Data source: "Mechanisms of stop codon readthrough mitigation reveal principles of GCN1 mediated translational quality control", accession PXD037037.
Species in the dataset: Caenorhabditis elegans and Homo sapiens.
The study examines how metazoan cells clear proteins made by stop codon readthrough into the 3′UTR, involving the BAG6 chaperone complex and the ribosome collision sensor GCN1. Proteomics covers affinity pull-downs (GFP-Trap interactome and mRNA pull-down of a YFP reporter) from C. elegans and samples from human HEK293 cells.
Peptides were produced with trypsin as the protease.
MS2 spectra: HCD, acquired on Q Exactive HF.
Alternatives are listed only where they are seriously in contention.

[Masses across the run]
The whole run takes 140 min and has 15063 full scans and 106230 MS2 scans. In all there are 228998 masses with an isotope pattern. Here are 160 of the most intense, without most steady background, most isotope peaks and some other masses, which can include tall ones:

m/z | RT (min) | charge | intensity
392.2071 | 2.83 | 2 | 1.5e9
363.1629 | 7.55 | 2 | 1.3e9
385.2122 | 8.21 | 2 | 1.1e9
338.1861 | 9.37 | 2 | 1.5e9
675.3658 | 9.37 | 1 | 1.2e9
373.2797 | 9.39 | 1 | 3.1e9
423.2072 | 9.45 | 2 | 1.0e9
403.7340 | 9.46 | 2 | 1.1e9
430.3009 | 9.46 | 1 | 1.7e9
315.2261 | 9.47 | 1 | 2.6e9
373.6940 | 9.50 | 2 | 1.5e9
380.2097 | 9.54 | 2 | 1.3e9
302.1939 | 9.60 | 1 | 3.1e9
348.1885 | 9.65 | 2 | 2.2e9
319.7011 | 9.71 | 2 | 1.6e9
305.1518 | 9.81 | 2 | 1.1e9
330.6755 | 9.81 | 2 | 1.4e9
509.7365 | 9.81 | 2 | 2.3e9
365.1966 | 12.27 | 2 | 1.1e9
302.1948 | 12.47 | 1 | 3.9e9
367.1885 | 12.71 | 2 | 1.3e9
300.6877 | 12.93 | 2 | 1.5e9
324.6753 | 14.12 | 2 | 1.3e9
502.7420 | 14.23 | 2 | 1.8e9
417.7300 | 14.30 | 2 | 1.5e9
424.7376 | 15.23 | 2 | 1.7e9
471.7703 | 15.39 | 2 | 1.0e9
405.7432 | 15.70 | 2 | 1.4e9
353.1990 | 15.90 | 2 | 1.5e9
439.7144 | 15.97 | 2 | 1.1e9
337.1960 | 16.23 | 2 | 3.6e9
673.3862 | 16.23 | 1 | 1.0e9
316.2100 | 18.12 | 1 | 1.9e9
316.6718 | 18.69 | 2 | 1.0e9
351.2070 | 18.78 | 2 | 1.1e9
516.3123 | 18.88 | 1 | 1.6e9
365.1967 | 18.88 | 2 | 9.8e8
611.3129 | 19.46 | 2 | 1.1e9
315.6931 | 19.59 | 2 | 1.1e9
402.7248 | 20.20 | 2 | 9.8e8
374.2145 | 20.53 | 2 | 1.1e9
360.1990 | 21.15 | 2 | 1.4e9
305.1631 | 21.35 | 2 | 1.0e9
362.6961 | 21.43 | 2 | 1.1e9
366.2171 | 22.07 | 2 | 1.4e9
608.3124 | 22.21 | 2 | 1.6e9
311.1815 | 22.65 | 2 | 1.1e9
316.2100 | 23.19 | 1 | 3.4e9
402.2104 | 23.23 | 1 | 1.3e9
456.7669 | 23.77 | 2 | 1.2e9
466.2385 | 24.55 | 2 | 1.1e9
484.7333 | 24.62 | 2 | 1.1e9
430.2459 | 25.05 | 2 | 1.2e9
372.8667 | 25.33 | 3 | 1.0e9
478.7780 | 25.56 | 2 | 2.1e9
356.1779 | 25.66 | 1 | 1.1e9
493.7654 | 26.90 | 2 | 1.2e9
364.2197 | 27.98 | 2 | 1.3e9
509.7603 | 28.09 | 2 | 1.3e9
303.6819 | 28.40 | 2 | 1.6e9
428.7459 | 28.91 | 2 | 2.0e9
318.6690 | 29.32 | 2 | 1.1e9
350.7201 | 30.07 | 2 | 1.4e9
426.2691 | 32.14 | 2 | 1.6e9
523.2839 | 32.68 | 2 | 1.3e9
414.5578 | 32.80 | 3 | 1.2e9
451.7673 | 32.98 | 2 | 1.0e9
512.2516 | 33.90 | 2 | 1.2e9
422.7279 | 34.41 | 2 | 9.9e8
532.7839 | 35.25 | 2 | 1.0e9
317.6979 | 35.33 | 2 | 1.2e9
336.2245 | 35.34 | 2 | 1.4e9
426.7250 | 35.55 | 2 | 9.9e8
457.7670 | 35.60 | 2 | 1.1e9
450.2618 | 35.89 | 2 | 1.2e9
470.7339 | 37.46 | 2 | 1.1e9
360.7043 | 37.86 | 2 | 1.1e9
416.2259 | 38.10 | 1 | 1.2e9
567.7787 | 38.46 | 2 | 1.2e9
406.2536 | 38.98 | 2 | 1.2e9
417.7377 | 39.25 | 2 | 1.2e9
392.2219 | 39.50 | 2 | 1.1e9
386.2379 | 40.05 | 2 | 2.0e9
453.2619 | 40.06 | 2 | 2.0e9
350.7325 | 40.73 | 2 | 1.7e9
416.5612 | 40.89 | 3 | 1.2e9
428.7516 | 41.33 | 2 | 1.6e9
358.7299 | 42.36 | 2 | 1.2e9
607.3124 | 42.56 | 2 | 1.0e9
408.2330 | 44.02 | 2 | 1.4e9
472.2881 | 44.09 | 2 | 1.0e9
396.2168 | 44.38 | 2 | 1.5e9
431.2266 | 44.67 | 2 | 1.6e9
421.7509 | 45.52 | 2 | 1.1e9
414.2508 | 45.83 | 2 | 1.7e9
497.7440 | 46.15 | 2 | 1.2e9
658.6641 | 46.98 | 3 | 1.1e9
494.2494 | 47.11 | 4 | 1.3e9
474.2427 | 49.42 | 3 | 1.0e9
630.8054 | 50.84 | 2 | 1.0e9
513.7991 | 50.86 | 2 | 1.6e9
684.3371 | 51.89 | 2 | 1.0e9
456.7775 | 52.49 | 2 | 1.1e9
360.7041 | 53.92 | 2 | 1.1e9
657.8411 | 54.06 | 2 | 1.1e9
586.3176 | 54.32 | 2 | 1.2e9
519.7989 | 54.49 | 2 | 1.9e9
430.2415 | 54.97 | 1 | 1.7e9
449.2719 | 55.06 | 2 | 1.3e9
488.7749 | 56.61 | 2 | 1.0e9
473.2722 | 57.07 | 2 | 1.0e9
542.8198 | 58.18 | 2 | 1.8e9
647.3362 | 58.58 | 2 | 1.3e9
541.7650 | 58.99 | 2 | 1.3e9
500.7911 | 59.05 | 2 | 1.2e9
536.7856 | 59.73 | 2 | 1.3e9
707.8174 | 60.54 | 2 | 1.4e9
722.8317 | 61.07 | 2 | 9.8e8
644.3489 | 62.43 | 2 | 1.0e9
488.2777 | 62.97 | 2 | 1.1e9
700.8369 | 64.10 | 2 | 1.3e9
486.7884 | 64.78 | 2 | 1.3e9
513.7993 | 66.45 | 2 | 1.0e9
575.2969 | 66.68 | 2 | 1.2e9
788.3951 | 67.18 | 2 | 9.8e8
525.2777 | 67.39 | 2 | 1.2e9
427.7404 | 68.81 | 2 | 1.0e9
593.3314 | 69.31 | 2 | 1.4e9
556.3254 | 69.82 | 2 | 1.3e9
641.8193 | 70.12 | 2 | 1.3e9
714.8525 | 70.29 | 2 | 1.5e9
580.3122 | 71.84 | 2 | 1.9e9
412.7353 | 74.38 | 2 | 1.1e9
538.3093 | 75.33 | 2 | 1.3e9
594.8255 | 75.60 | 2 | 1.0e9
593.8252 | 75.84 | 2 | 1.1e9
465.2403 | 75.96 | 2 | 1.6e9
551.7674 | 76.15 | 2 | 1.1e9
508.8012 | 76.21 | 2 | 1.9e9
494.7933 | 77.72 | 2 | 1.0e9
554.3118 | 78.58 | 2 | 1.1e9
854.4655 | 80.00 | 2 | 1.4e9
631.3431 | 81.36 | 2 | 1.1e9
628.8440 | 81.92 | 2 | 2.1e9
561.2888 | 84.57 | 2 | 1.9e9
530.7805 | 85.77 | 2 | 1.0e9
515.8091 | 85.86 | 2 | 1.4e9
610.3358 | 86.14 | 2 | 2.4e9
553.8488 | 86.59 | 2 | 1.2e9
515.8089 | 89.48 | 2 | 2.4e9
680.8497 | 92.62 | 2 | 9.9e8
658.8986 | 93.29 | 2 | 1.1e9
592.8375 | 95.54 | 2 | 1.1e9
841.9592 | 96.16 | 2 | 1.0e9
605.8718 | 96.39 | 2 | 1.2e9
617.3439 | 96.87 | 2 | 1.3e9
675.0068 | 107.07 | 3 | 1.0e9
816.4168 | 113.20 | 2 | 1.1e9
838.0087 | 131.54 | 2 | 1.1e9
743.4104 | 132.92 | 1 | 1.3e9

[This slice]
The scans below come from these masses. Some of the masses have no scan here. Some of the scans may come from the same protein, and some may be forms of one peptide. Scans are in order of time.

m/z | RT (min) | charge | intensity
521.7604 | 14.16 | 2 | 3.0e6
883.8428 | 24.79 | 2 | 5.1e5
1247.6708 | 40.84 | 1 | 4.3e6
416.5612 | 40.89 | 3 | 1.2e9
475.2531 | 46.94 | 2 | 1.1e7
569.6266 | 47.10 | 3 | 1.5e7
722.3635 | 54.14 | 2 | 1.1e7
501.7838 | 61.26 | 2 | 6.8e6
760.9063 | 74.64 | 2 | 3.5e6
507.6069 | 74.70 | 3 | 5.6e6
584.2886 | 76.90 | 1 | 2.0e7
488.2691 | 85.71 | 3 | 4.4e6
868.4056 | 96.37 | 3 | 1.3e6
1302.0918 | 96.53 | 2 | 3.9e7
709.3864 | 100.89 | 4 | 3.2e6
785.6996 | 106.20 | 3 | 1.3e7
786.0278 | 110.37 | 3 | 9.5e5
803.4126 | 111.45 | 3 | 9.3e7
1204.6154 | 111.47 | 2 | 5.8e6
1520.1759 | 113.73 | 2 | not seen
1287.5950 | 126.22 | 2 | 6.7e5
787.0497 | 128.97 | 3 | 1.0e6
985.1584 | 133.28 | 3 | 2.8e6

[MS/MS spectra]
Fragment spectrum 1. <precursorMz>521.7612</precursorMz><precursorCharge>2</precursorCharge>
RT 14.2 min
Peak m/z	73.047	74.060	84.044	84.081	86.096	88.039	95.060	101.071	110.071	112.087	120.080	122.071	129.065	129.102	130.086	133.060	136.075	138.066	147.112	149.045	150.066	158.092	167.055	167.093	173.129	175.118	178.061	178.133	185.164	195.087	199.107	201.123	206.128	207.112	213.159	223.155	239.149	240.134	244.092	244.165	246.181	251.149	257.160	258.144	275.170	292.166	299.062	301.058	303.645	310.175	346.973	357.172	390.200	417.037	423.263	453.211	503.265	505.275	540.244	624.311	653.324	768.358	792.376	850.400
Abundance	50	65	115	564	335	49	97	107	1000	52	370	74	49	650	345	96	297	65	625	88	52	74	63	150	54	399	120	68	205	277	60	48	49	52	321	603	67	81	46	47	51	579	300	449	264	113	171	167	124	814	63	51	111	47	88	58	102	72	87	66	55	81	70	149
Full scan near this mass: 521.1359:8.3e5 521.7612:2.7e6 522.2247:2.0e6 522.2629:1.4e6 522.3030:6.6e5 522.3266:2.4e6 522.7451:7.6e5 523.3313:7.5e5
Fragment assignments:
m/z 147.11: y1
m/z 275.17: y2
m/z 390.20: y3
m/z 792.38: y7
m/z 251.15: b2
m/z 453.21: b4
m/z 540.24: b5
m/z 653.32: b6
m/z 768.36: b7
m/z 129.10: y1-H2O
m/z 130.09: y1-NH3
m/z 257.16: y2-H2O
m/z 258.14: y2-NH3
m/z 223.16: a2
m/z 84.04: imm. Q-NH3
m/z 84.08: imm. K-NH3
m/z 86.10: imm. L/I
m/z 88.04: imm. D
m/z 101.07: imm. Q
m/z 110.07: imm. H
Peptide matches: {"HLSDSIN(+0.98)QK": "99%"}

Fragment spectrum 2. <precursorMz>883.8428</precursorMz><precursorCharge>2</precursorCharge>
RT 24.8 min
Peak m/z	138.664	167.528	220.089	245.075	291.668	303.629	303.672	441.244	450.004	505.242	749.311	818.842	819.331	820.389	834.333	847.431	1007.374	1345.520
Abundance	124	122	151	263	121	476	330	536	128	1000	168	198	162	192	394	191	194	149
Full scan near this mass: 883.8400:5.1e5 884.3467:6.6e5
Fragment assignments:
m/z 505.24: y4
m/z 749.31: y6
m/z 819.33: y13²⁺
m/z 245.08: b2
m/z 441.24: y4-CH4SO
Peptide matches: {"EDLNC(+57.02)QEEEDPM(+15.99)NK": "40%", "none of these": "60%"}

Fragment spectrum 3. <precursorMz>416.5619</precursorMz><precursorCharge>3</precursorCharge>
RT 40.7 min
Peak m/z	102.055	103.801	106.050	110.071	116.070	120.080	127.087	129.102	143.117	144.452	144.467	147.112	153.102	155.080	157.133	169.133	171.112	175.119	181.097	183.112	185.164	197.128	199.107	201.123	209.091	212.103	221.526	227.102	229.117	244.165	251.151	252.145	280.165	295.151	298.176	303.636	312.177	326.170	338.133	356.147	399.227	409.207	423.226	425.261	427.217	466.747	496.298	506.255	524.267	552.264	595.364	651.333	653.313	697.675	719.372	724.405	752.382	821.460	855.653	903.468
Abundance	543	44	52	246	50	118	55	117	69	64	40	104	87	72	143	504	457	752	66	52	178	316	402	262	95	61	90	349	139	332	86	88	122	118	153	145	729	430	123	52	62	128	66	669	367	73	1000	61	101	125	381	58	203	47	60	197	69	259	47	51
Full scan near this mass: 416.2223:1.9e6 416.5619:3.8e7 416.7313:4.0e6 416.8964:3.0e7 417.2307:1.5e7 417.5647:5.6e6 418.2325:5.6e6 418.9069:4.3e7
Fragment assignments:
m/z 175.12: y1
m/z 312.18: y2
m/z 425.26: y3
m/z 496.30: y4
m/z 595.36: y5
m/z 724.41: y6
m/z 821.46: y7
m/z 199.11: b2
m/z 298.18: b3
m/z 427.22: b4
m/z 524.27: b5
m/z 653.31: b6
m/z 752.38: b7
m/z 295.15: y2-NH3
m/z 466.75: y8-H2O²⁺
m/z 181.10: b2-H2O
m/z 280.17: b3-H2O
m/z 409.21: b4-H2O
m/z 506.26: b5-H2O
m/z 171.11: a2
m/z 169.13: int(PV-CO)
m/z 197.13: int(PV)
m/z 201.12: int(VE-CO)
m/z 209.09: int(EP-H2O)
m/z 227.10: int(EP)
m/z 229.12: int(VE)
m/z 251.15: int(IH)
m/z 326.17: int(PVE)
m/z 338.13: int(EPE-H2O)
m/z 356.15: int(EPE)
m/z 423.23: int(PVEP)
m/z 552.26: int(PVEPE)
m/z 651.33: int(PVEPEV)
m/z 102.06: imm. E
m/z 110.07: imm. H
Peptide matches: {"TPVEPEVAIHR": "95%"}

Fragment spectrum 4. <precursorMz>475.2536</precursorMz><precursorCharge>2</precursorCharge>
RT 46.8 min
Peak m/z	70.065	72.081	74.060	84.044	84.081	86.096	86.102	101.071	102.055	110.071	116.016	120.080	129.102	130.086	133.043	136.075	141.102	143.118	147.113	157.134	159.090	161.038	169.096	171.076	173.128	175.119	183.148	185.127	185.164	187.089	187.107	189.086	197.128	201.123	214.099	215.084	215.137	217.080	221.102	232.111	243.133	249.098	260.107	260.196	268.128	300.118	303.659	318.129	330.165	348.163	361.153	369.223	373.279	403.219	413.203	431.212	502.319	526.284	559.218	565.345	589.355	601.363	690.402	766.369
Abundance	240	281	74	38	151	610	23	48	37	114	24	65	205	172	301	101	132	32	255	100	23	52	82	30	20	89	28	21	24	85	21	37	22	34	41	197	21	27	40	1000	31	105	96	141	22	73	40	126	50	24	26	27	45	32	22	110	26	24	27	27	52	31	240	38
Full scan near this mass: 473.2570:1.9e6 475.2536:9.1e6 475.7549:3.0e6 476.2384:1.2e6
Fragment assignments:
m/z 147.11: y1
m/z 260.20: y2
m/z 373.28: y3
m/z 502.32: y4
m/z 589.36: y5
m/z 690.40: y6
m/z 260.11: b2
m/z 361.15: b3
m/z 129.10: y1-H2O
m/z 130.09: y1-NH3
m/z 559.22: b5-H2O
m/z 133.04: a1
m/z 232.11: a2
m/z 171.08: int(TS-H2O)
m/z 173.13: int(VT-CO)
m/z 189.09: int(TS)
m/z 201.12: int(VT)
m/z 215.14: int(EL-CO)
m/z 217.08: int(SE)
m/z 243.13: int(EL)
m/z 300.12: int(TSE-H2O)
m/z 318.13: int(TSE)
m/z 330.17: int(SEL)
m/z 431.21: int(TSEL)
m/z 72.08: imm. V
m/z 74.06: imm. T
m/z 84.04: imm. E-H2O
m/z 84.08: imm. K-NH3
m/z 86.10: imm. L/I
m/z 102.06: imm. E
Peptide matches: {"C(+57.02)VTSELLK": "99%"}

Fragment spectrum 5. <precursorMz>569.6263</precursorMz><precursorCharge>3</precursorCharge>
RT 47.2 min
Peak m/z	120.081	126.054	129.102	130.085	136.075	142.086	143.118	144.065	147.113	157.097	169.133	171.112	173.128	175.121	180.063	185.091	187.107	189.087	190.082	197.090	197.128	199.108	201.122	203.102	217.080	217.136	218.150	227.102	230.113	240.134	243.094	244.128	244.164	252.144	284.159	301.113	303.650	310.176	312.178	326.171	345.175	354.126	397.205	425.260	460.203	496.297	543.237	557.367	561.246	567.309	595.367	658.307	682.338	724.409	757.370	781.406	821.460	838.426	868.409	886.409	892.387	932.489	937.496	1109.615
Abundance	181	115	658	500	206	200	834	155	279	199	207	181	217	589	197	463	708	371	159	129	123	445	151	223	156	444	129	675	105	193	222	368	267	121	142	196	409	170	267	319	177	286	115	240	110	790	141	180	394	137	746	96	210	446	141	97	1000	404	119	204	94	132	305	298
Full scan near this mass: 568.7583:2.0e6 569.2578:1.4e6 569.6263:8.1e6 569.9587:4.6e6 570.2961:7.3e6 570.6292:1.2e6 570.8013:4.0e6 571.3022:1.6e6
Against scan 3, the neutral mass is about 459.19 Da heavier. The peaks in common include scan 3's y1, y2, y3, y4, y5, y6 and y7. Shifted by that mass: that scan's b2 to 658.31 (b6 here), b3 to 757.37 (b7 here), b4 to 886.41 (b8 here).
Fragment assignments:
m/z 175.12: y1
m/z 312.18: y2
m/z 425.26: y3
m/z 496.30: y4
m/z 595.37: y5
m/z 724.41: y6
m/z 821.46: y7
m/z 217.08: b2
m/z 460.20: b4
m/z 561.25: b5
m/z 658.31: b6
m/z 757.37: b7
m/z 886.41: b8
m/z 932.49: y8-H2O
m/z 543.24: b5-H2O
m/z 868.41: b8-H2O
m/z 189.09: a2
m/z 326.17: int(PVE)
m/z 345.18: int(TGK(+58.01))
m/z 397.21: int(PEVA)
Peptide matches: {"DTGK(+58.01)TPVEPEVAIHR": "70%", "none of these": "30%"}

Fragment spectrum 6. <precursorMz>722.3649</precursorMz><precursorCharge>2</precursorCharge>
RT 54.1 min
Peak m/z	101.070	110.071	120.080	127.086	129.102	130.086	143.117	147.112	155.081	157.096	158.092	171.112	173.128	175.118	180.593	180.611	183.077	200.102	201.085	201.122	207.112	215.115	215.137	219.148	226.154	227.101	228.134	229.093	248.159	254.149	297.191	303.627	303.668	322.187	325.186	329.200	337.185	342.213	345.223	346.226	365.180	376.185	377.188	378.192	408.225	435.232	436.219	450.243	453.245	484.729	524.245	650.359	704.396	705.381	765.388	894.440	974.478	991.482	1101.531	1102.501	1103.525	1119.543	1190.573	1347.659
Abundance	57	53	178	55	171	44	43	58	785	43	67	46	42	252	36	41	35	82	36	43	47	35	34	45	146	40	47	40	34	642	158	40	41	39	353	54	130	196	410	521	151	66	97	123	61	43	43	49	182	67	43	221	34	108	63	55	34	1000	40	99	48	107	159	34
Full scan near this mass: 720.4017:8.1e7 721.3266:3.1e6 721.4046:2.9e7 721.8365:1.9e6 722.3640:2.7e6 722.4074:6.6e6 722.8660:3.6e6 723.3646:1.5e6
Fragment assignments:
m/z 175.12: y1
m/z 322.19: y2
m/z 450.24: y3
m/z 650.36: y5
m/z 765.39: y6
m/z 894.44: y7
m/z 991.48: y8
m/z 1119.54: y9
m/z 1190.57: y10
m/z 155.08: b2
m/z 254.15: b3
m/z 325.19: b4
m/z 453.25: b5
m/z 158.09: y1-NH3
m/z 1101.53: y9-H2O
m/z 1102.50: y9-NH3
m/z 435.23: b5-H2O
m/z 436.22: b5-NH3
m/z 127.09: a2
m/z 226.15: a3
m/z 297.19: a4
m/z 129.10: int(GV-CO)
m/z 143.12: int(VA-CO)
m/z 157.10: int(GV)
m/z 171.11: int(VA)
m/z 173.13: int(TV-CO)
m/z 200.10: int(AQ)
m/z 201.12: int(TV)
m/z 227.10: int(PE)
m/z 228.13: int(VQ)
m/z 101.07: imm. Q
m/z 120.08: imm. F
Peptide matches: {"PGVAQPEDTVQFR": "99%"}

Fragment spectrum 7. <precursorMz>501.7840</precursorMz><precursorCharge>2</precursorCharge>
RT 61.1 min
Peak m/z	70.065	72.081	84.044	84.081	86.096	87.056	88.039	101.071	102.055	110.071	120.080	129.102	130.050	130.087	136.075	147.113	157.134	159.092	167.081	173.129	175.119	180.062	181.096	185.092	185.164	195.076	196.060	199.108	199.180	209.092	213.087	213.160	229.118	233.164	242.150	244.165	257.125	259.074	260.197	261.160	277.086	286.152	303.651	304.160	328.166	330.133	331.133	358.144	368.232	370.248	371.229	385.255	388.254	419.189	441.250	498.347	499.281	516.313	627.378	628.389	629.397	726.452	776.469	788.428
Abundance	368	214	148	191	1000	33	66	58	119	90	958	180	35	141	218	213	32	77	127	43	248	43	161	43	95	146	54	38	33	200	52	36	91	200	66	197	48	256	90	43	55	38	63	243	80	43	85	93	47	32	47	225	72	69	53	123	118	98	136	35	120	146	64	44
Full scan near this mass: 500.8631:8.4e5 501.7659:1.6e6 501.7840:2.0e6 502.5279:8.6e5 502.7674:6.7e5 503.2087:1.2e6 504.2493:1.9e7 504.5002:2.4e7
Fragment assignments:
m/z 147.11: y1
m/z 260.20: y2
m/z 388.25: y3
m/z 516.31: y4
m/z 629.40: y5
m/z 776.47: y6
m/z 129.10: y1-H2O
m/z 130.09: y1-NH3
m/z 371.23: y3-NH3
m/z 209.09: b2-H2O
m/z 102.06: a1
m/z 199.11: a2
m/z 233.16: int(FL-CO)
m/z 242.15: int(LQ)
m/z 257.13: int(QQ)
m/z 261.16: int(FL)
m/z 70.07: imm. P
m/z 84.04: imm. E-H2O
m/z 84.08: imm. K-NH3
m/z 86.10: imm. L/I
m/z 101.07: imm. Q
m/z 120.08: imm. F
Peptide matches: {"EPFLQQLK": "99%"}

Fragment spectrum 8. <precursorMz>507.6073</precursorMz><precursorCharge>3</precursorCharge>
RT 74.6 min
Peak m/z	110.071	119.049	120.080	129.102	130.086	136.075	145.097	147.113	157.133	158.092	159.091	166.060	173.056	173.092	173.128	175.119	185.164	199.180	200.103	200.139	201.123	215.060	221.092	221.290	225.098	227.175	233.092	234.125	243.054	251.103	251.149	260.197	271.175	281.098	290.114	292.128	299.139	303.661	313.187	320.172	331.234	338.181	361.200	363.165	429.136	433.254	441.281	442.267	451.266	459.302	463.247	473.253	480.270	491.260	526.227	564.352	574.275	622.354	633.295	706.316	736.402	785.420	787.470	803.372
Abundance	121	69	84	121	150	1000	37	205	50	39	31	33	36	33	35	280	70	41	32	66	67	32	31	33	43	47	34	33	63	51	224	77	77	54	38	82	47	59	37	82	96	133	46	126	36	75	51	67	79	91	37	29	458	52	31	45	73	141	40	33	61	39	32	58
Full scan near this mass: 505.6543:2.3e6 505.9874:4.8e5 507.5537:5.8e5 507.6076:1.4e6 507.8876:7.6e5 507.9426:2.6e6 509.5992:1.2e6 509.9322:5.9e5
Fragment assignments:
m/z 147.11: y1
m/z 260.20: y2
m/z 331.23: y3
m/z 622.35: y5
m/z 785.42: y6
m/z 251.15: b2
m/z 338.18: b3
m/z 451.27: b4
m/z 564.35: b5
m/z 736.40: b7
m/z 129.10: y1-H2O
m/z 130.09: y1-NH3
m/z 441.28: y4-H2O
m/z 442.27: y4-NH3
m/z 320.17: b3-H2O
m/z 433.25: b4-H2O
m/z 173.06: int(GD)
m/z 173.13: int(SL-CO)
m/z 199.18: int(LL-CO)
m/z 200.10: int(QA)
m/z 201.12: int(SL)
m/z 225.10: int(HS)
m/z 227.18: int(LL)
m/z 292.13: int(YQ)
m/z 313.19: int(QAI)
m/z 363.17: int(YQA)
m/z 526.23: int(YYQA)
m/z 110.07: imm. H
m/z 136.08: imm. Y
Peptide matches: {"LHSLLGDYYQAIK": "99%"}

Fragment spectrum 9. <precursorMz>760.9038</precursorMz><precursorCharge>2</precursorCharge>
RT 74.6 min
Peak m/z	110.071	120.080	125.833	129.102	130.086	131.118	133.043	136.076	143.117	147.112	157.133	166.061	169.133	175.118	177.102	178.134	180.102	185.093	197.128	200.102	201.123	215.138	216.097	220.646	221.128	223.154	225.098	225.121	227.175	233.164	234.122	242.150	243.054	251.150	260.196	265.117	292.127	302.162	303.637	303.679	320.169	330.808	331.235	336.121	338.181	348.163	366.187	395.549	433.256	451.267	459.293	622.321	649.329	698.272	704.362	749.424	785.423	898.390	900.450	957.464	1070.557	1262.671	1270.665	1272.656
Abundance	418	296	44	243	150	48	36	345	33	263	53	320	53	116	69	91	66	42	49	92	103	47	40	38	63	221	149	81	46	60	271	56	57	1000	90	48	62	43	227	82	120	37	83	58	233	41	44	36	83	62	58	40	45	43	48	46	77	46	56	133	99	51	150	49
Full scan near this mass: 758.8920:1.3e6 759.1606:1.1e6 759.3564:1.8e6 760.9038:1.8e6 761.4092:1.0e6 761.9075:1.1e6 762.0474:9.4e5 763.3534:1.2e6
Same neutral mass as scan 8, in a different charge state and at about the same time. The peaks in common include that scan's b2, b3, b4, y1, y2, y3 and y6.
Fragment assignments:
m/z 147.11: y1
m/z 260.20: y2
m/z 331.24: y3
m/z 459.29: y4
m/z 785.42: y6
m/z 900.45: y7
m/z 957.46: y8
m/z 1070.56: y9
m/z 1270.67: y11
m/z 704.36: y12²⁺
m/z 251.15: b2
m/z 338.18: b3
m/z 451.27: b4
m/z 129.10: y1-H2O
m/z 130.09: y1-NH3
m/z 320.17: b3-H2O
m/z 433.26: b4-H2O
m/z 223.15: a2
m/z 200.10: int(QA)
m/z 201.12: int(SL)
m/z 225.10: int(HS)
m/z 227.18: int(LL)
m/z 292.13: int(YQ)
m/z 110.07: imm. H
m/z 136.08: imm. Y
Peptide matches: {"LHSLLGDYYQAIK": "99%"}

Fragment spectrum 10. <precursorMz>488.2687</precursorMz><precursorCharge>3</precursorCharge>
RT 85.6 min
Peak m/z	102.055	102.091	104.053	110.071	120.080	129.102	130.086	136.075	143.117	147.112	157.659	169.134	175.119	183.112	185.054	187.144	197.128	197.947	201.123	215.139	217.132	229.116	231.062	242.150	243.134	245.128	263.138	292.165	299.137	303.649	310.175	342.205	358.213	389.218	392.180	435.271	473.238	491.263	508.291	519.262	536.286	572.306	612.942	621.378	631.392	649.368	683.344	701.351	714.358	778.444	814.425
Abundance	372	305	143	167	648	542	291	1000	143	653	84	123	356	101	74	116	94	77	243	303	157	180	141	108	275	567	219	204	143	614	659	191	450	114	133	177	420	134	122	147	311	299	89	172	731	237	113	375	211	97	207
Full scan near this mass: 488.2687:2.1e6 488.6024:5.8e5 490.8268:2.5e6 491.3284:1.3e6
Fragment assignments:
m/z 147.11: y1
m/z 310.18: y2
m/z 473.24: y3
m/z 572.31: y4
m/z 701.35: y5
m/z 814.43: y6
m/z 292.17: b2
m/z 389.22: b3
m/z 536.29: b4
m/z 649.37: b5
m/z 129.10: y1-H2O
m/z 130.09: y1-NH3
m/z 683.34: y5-H2O
m/z 519.26: b4-NH3
m/z 508.29: a4
m/z 621.38: a5
m/z 201.12: int(EV-CO)
m/z 215.14: int(LE-CO)
m/z 217.13: int(PF-CO)
m/z 229.12: int(EV)
m/z 243.13: int(LE)
m/z 245.13: int(PF)
m/z 263.14: int(VY)
m/z 358.21: int(PFI)
m/z 392.18: int(EVY)
m/z 102.06: imm. E
m/z 120.08: imm. F
m/z 136.08: imm. Y
Peptide matches: {"KYPFILEVYYK": "99%"}

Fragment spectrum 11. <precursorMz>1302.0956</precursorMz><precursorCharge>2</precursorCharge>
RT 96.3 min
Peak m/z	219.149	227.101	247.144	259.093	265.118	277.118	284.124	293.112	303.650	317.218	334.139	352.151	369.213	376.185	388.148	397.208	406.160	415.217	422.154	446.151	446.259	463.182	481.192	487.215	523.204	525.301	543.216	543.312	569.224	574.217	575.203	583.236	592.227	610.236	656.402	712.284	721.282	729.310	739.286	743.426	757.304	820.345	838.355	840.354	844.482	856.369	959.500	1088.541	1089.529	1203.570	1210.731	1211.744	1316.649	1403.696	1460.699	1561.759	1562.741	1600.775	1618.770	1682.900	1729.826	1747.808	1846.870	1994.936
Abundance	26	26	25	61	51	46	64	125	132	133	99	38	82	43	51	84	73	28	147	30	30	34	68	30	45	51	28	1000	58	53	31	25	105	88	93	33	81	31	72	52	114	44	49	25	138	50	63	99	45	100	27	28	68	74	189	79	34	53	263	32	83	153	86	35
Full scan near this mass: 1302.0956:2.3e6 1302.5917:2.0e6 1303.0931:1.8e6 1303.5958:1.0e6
Fragment assignments:
m/z 317.22: y3
m/z 446.26: y4
m/z 543.31: y5
m/z 656.40: y6
m/z 743.43: y7
m/z 844.48: y8
m/z 959.50: y9
m/z 1088.54: y10
m/z 1203.57: y11
m/z 1316.65: y12
m/z 1403.70: y13
m/z 1460.70: y14
m/z 1561.76: y15
m/z 1618.77: y16
m/z 1747.81: y17
m/z 1846.87: y18
m/z 352.15: b3
m/z 481.19: b4
m/z 610.24: b5
m/z 757.30: b6
m/z 856.37: b7
m/z 525.30: y5-H2O
m/z 1600.78: y16-H2O
m/z 1729.83: y17-H2O
m/z 334.14: b3-H2O
m/z 463.18: b4-H2O
m/z 592.23: b5-H2O
m/z 739.29: b6-H2O
m/z 838.36: b7-H2O
m/z 729.31: a6
m/z 219.15: int(FV-CO)
m/z 227.10: int(PE)
m/z 247.14: int(FV)
m/z 259.09: int(EE)
m/z 265.12: int(TY)
m/z 277.12: int(EF)
m/z 284.12: int(PEG)
m/z 293.11: int(YE)
m/z 376.19: int(EFV)
m/z 388.15: int(EEF-H2O)
m/z 397.21: int(LPEG)
m/z 406.16: int(EEF)
m/z 422.15: int(YEE)
m/z 523.20: int(TYEE)
m/z 569.22: int(YEEF)
Peptide matches: {"STYEEFVEGTGSLDEDTSLPEGLK": "99%"}

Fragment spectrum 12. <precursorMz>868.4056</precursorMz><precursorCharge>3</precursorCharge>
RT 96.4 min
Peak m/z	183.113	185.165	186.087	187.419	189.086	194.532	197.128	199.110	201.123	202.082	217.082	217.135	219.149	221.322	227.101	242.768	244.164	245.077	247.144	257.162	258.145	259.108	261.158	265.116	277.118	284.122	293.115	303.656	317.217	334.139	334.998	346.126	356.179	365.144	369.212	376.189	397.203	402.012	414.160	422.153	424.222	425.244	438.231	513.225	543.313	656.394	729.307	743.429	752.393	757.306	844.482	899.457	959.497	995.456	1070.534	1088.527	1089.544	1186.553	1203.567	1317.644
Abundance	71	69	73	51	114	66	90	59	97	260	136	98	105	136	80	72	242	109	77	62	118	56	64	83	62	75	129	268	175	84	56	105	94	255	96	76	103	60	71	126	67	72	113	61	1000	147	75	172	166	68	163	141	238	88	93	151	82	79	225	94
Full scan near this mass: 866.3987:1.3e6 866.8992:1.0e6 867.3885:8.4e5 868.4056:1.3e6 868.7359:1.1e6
Same neutral mass as scan 11, in a different charge state and at about the same time. Recurring here: that scan's y3, y5, y6, y7, y8, y9, y10 and y11.
Fragment assignments:
m/z 317.22: y3
m/z 543.31: y5
m/z 656.39: y6
m/z 743.43: y7
m/z 844.48: y8
m/z 959.50: y9
m/z 1088.53: y10
m/z 1203.57: y11
m/z 189.09: b2
m/z 757.31: b6
m/z 1070.53: y10-H2O
m/z 1186.55: y11-NH3
m/z 334.14: b3-H2O
m/z 729.31: a6
m/z 258.15: int(GSL)
m/z 284.12: int(PEG)
m/z 397.20: int(LPEG)
m/z 422.15: int(YEE)
Peptide matches: {"STYEEFVEGTGSLDEDTSLPEGLK": "90%"}

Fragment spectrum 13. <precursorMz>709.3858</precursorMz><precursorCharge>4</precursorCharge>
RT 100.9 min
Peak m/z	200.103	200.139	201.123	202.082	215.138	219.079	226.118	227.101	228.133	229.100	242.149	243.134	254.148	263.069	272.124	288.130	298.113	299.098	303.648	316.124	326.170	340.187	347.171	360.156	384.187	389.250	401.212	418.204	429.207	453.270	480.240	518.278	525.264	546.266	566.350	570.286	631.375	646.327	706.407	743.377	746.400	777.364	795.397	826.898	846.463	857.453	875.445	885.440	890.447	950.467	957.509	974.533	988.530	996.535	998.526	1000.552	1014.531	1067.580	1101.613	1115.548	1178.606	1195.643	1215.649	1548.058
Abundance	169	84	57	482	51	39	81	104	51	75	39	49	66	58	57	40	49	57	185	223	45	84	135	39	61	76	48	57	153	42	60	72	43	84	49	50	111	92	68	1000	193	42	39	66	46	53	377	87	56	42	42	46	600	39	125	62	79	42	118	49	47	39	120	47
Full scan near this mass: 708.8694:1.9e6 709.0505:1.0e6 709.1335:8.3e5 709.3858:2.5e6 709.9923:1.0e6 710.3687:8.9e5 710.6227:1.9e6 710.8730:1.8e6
Fragment assignments: none made
Peptide matches: not identified

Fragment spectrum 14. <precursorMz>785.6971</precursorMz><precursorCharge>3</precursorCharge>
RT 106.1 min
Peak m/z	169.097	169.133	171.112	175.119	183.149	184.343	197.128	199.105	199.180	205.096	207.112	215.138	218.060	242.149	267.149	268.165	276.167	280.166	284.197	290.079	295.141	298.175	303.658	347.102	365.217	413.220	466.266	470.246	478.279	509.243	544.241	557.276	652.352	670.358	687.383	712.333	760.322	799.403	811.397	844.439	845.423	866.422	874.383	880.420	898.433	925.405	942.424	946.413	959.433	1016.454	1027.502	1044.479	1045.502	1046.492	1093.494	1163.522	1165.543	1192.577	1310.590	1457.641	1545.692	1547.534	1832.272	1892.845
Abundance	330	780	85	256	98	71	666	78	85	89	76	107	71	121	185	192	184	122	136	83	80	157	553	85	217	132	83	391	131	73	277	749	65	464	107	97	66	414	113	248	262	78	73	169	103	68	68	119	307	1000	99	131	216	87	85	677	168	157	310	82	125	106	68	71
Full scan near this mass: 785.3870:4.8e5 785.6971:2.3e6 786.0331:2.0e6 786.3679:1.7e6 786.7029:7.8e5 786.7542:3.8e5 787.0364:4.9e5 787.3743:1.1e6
Fragment assignments:
m/z 175.12: y1
m/z 276.17: y2
m/z 413.22: y3
m/z 470.25: y4
m/z 557.28: y5
m/z 670.36: y6
m/z 799.40: y7
m/z 959.43: y8
m/z 1016.45: y9
m/z 1163.52: y10
m/z 1310.59: y11
m/z 946.41: y16²⁺
m/z 197.13: b2
m/z 268.17: b3
m/z 365.22: b4
m/z 811.40: b8
m/z 898.43: b9
m/z 1045.50: b10
m/z 1192.58: b11
m/z 652.35: y6-H2O
m/z 880.42: b9-H2O
m/z 169.13: a2
m/z 169.10: int(PA)
m/z 205.10: int(FG)
m/z 218.06: int(GC(+57.02))
m/z 267.15: int(FF-CO)
m/z 280.17: int(PVT-H2O)
m/z 290.08: int(C(+57.02)E)
m/z 295.14: int(FF)
m/z 298.18: int(PVT)
m/z 347.10: int(GC(+57.02)E)
m/z 466.27: int(PAPVT)
m/z 544.24: int(PVTMD)
Peptide matches: {"VPAPVTMDSFFFGC(+57.02)ELSGHTR": "98%"}

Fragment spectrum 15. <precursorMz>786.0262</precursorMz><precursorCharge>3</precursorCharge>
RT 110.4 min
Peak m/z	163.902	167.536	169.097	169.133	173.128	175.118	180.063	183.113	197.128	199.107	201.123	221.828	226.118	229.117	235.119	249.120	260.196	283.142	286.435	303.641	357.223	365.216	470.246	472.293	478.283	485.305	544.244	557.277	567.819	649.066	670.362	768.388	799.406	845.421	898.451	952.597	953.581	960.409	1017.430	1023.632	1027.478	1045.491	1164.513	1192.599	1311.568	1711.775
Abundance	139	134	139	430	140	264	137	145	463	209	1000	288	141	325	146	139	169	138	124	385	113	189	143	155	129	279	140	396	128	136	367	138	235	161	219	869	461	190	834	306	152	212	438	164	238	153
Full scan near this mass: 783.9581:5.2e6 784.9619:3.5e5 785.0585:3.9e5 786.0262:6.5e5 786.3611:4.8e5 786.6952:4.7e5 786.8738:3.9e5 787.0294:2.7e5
Fragment assignments: none made
Peptide matches: no peptide assigned

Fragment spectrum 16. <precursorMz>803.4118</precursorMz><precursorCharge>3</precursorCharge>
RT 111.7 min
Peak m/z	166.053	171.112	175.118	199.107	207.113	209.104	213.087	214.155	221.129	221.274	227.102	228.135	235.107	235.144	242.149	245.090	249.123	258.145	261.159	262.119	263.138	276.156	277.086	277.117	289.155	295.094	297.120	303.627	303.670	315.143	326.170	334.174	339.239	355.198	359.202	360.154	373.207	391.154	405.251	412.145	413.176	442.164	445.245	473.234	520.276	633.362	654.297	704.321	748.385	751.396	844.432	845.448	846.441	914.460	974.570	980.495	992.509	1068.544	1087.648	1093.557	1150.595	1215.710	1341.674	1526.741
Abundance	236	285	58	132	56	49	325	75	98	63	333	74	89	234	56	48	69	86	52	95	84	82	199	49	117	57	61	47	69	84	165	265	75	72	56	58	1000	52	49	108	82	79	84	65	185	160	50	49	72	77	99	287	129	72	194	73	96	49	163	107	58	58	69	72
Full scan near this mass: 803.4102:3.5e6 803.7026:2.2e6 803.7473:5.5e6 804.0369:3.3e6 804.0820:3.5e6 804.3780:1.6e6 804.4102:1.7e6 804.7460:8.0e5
Fragment assignments:
m/z 276.16: y2
m/z 373.21: y3
m/z 520.28: y4
m/z 633.36: y5
m/z 748.39: y6
m/z 845.45: y7
m/z 992.51: y8
m/z 1093.56: y9
m/z 1341.67: y11
m/z 1526.74: y13
m/z 171.11: b2
m/z 334.17: b3
m/z 258.15: y2-H2O
m/z 355.20: y3-H2O
m/z 1150.60: b11-H2O
m/z 326.17: int(PDL)
m/z 360.15: int(FPD)
Peptide matches: {"VAYVQLAHGQTFTFPDLFPEK": "99%"}

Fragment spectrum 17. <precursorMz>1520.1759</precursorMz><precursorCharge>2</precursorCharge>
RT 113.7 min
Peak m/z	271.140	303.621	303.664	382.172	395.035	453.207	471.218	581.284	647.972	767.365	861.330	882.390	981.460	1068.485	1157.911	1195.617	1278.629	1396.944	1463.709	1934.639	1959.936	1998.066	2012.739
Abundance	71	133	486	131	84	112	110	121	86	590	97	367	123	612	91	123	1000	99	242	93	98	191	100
Fragment assignments: none made
Peptide matches: none found

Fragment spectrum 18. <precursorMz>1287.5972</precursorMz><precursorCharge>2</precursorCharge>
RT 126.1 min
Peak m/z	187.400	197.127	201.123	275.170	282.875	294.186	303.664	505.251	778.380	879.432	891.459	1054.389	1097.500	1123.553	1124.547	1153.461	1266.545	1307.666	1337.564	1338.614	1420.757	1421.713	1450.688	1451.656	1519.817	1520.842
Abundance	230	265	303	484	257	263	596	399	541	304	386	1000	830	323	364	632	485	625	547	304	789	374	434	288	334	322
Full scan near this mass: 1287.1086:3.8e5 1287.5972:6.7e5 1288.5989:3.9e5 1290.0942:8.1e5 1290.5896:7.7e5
Fragment assignments:
m/z 275.17: y3
m/z 778.38: y7
m/z 891.46: y8
m/z 1123.55: y10
m/z 1307.67: y12
m/z 1420.76: y13
m/z 1519.82: y14
m/z 1054.39: b9
m/z 1153.46: b10
m/z 1266.55: b11
m/z 1337.56: b12
m/z 1450.69: b13
m/z 201.12: a2
m/z 1124.55: y10 M+1
Peptide matches: {"VEEEDDAEHVLALTMLC(+57.02)LTEGAK picked at isotope +1": "90%"}

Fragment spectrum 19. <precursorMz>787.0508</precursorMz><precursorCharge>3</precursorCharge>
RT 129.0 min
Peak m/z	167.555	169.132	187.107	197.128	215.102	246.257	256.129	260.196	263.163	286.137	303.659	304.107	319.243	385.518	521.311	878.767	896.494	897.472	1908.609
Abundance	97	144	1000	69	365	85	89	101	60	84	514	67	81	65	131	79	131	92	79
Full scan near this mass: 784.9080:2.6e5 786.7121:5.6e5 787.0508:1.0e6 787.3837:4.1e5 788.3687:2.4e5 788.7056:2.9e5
Fragment assignments:
m/z 260.20: y2
m/z 521.31: y4
m/z 896.49: y7
m/z 215.10: b2
m/z 286.14: b3
m/z 187.11: a2
Peptide matches: {"DVAGC(+57.02)EEAKLEIM(+15.99)EFVNFLK picked at isotope +1": "70%", "DVAGC(+57.02)EEAKIEIM(+15.99)EFVNFLK picked at isotope +1": "20%"}
These differ only by I and L, which have the same mass.

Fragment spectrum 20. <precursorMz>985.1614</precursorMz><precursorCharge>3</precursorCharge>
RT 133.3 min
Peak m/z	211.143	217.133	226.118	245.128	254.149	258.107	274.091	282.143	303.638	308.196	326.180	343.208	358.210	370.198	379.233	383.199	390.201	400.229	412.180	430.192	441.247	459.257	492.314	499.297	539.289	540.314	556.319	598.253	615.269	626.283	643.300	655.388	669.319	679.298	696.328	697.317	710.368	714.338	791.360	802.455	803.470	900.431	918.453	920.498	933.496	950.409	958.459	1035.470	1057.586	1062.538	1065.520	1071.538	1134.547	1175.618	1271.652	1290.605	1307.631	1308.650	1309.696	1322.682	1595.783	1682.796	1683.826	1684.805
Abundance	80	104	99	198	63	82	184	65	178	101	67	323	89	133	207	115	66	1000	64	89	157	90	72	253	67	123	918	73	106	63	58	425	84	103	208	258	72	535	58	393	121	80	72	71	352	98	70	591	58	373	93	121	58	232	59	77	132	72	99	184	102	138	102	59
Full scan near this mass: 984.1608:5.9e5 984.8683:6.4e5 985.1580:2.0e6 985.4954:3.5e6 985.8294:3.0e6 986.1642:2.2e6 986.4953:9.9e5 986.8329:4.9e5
Fragment assignments:
m/z 343.21: y3
m/z 400.23: y4
m/z 499.30: y5
m/z 556.32: y6
m/z 655.39: y7
m/z 802.46: y8
m/z 933.50: y9
m/z 1062.54: y10
m/z 1175.62: y11
m/z 1322.68: y12
m/z 1595.78: y15
m/z 1682.80: y16
m/z 430.19: b5
m/z 615.27: b7
m/z 714.34: b8
m/z 958.46: b10
m/z 1071.54: b11
m/z 1271.65: b13
m/z 326.18: y3-NH3
m/z 383.20: y4-NH3
m/z 539.29: y6-NH3
m/z 226.12: b3-H2O
m/z 412.18: b5-H2O
m/z 696.33: b8-H2O
m/z 697.32: b8-NH3
m/z 217.13: int(PF-CO)
m/z 245.13: int(PF)
m/z 254.15: int(VGP)
m/z 258.11: int(AGE)
m/z 358.21: int(PFI)
m/z 390.20: int(EFL)
m/z 459.26: int(PFIT)
Peptide matches: {"ATAGEANVPFITVSGSEFLEMFVGVGPAR": "99%"}

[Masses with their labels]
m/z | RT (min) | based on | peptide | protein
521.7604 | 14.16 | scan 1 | HLSDSIN(+0.98)QK | AFG3L2
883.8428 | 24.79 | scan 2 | EDLNC(+57.02)QEEEDPM(+15.99)NK (only a guess) | EIF3G, if the peptide is right
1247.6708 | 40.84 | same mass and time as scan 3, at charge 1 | TPVEPEVAIHR | RPS20
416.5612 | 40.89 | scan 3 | TPVEPEVAIHR | RPS20
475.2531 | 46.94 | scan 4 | C(+57.02)VTSELLK | EIF3G
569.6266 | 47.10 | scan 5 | DTGK(+58.01)TPVEPEVAIHR (uncertain) | RPS20, if the peptide is right
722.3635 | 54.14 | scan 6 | PGVAQPEDTVQFR | MRPL23
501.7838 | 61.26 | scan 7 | EPFLQQLK | EIF3L
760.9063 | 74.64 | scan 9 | LHSLLGDYYQAIK | EIF3L
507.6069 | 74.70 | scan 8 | LHSLLGDYYQAIK | EIF3L
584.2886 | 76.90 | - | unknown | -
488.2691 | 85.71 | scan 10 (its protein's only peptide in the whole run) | KYPFILEVYYK | CEBPZOS (rests on one peptide)
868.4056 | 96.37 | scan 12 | STYEEFVEGTGSLDEDTSLPEGLK | AFG3L2
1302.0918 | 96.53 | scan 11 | STYEEFVEGTGSLDEDTSLPEGLK | AFG3L2
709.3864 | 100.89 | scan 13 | unknown | -
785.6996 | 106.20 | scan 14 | VPAPVTMDSFFFGC(+57.02)ELSGHTR | NPM3
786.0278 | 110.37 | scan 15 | unknown | -
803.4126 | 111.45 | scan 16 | VAYVQLAHGQTFTFPDLFPEK | MRPL23
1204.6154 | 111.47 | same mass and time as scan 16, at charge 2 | VAYVQLAHGQTFTFPDLFPEK | MRPL23
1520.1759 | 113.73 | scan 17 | unknown | -
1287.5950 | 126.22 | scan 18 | VEEEDDAEHVLALTMLC(+57.02)LTEGAK picked at isotope +1 | NPM3
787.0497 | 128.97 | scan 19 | DVAGC(+57.02)EEAKLEIM(+15.99)EFVNFLK picked at isotope +1 (I or L uncertain) | AFG3L2 (or a close relative)
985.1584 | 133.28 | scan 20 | ATAGEANVPFITVSGSEFLEMFVGVGPAR | AFG3L2 (or a close relative)

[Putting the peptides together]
- Scans 1, 11, 12, 19 and 20: 4 peptides of Mitochondrial inner membrane m-AAA protease component AFG3L2 (AFG3L2, Q9Y4W6, Homo sapiens). These scans cover residues 309-328, 360-388, 535-543 and 754-777 of its 797 residues. 2 of the peptides could also come from a close relative.
- Scans 6 and 16: 2 peptides of Large ribosomal subunit protein uL23m (MRPL23, Q16540, Homo sapiens). These scans cover residues 31-43 and 94-114 of its 153 residues.
- Scans 7, 8 and 9: 2 peptides of Eukaryotic translation initiation factor 3 subunit L (EIF3L, Q9Y262, Homo sapiens). These scans cover residues 280-292 and 438-445 of its 564 residues.
- Scans 14 and 18: 2 peptides of Nucleoplasmin-3 (NPM3, O75607, Homo sapiens). These scans cover residues 28-48 and 54-76 of its 178 residues.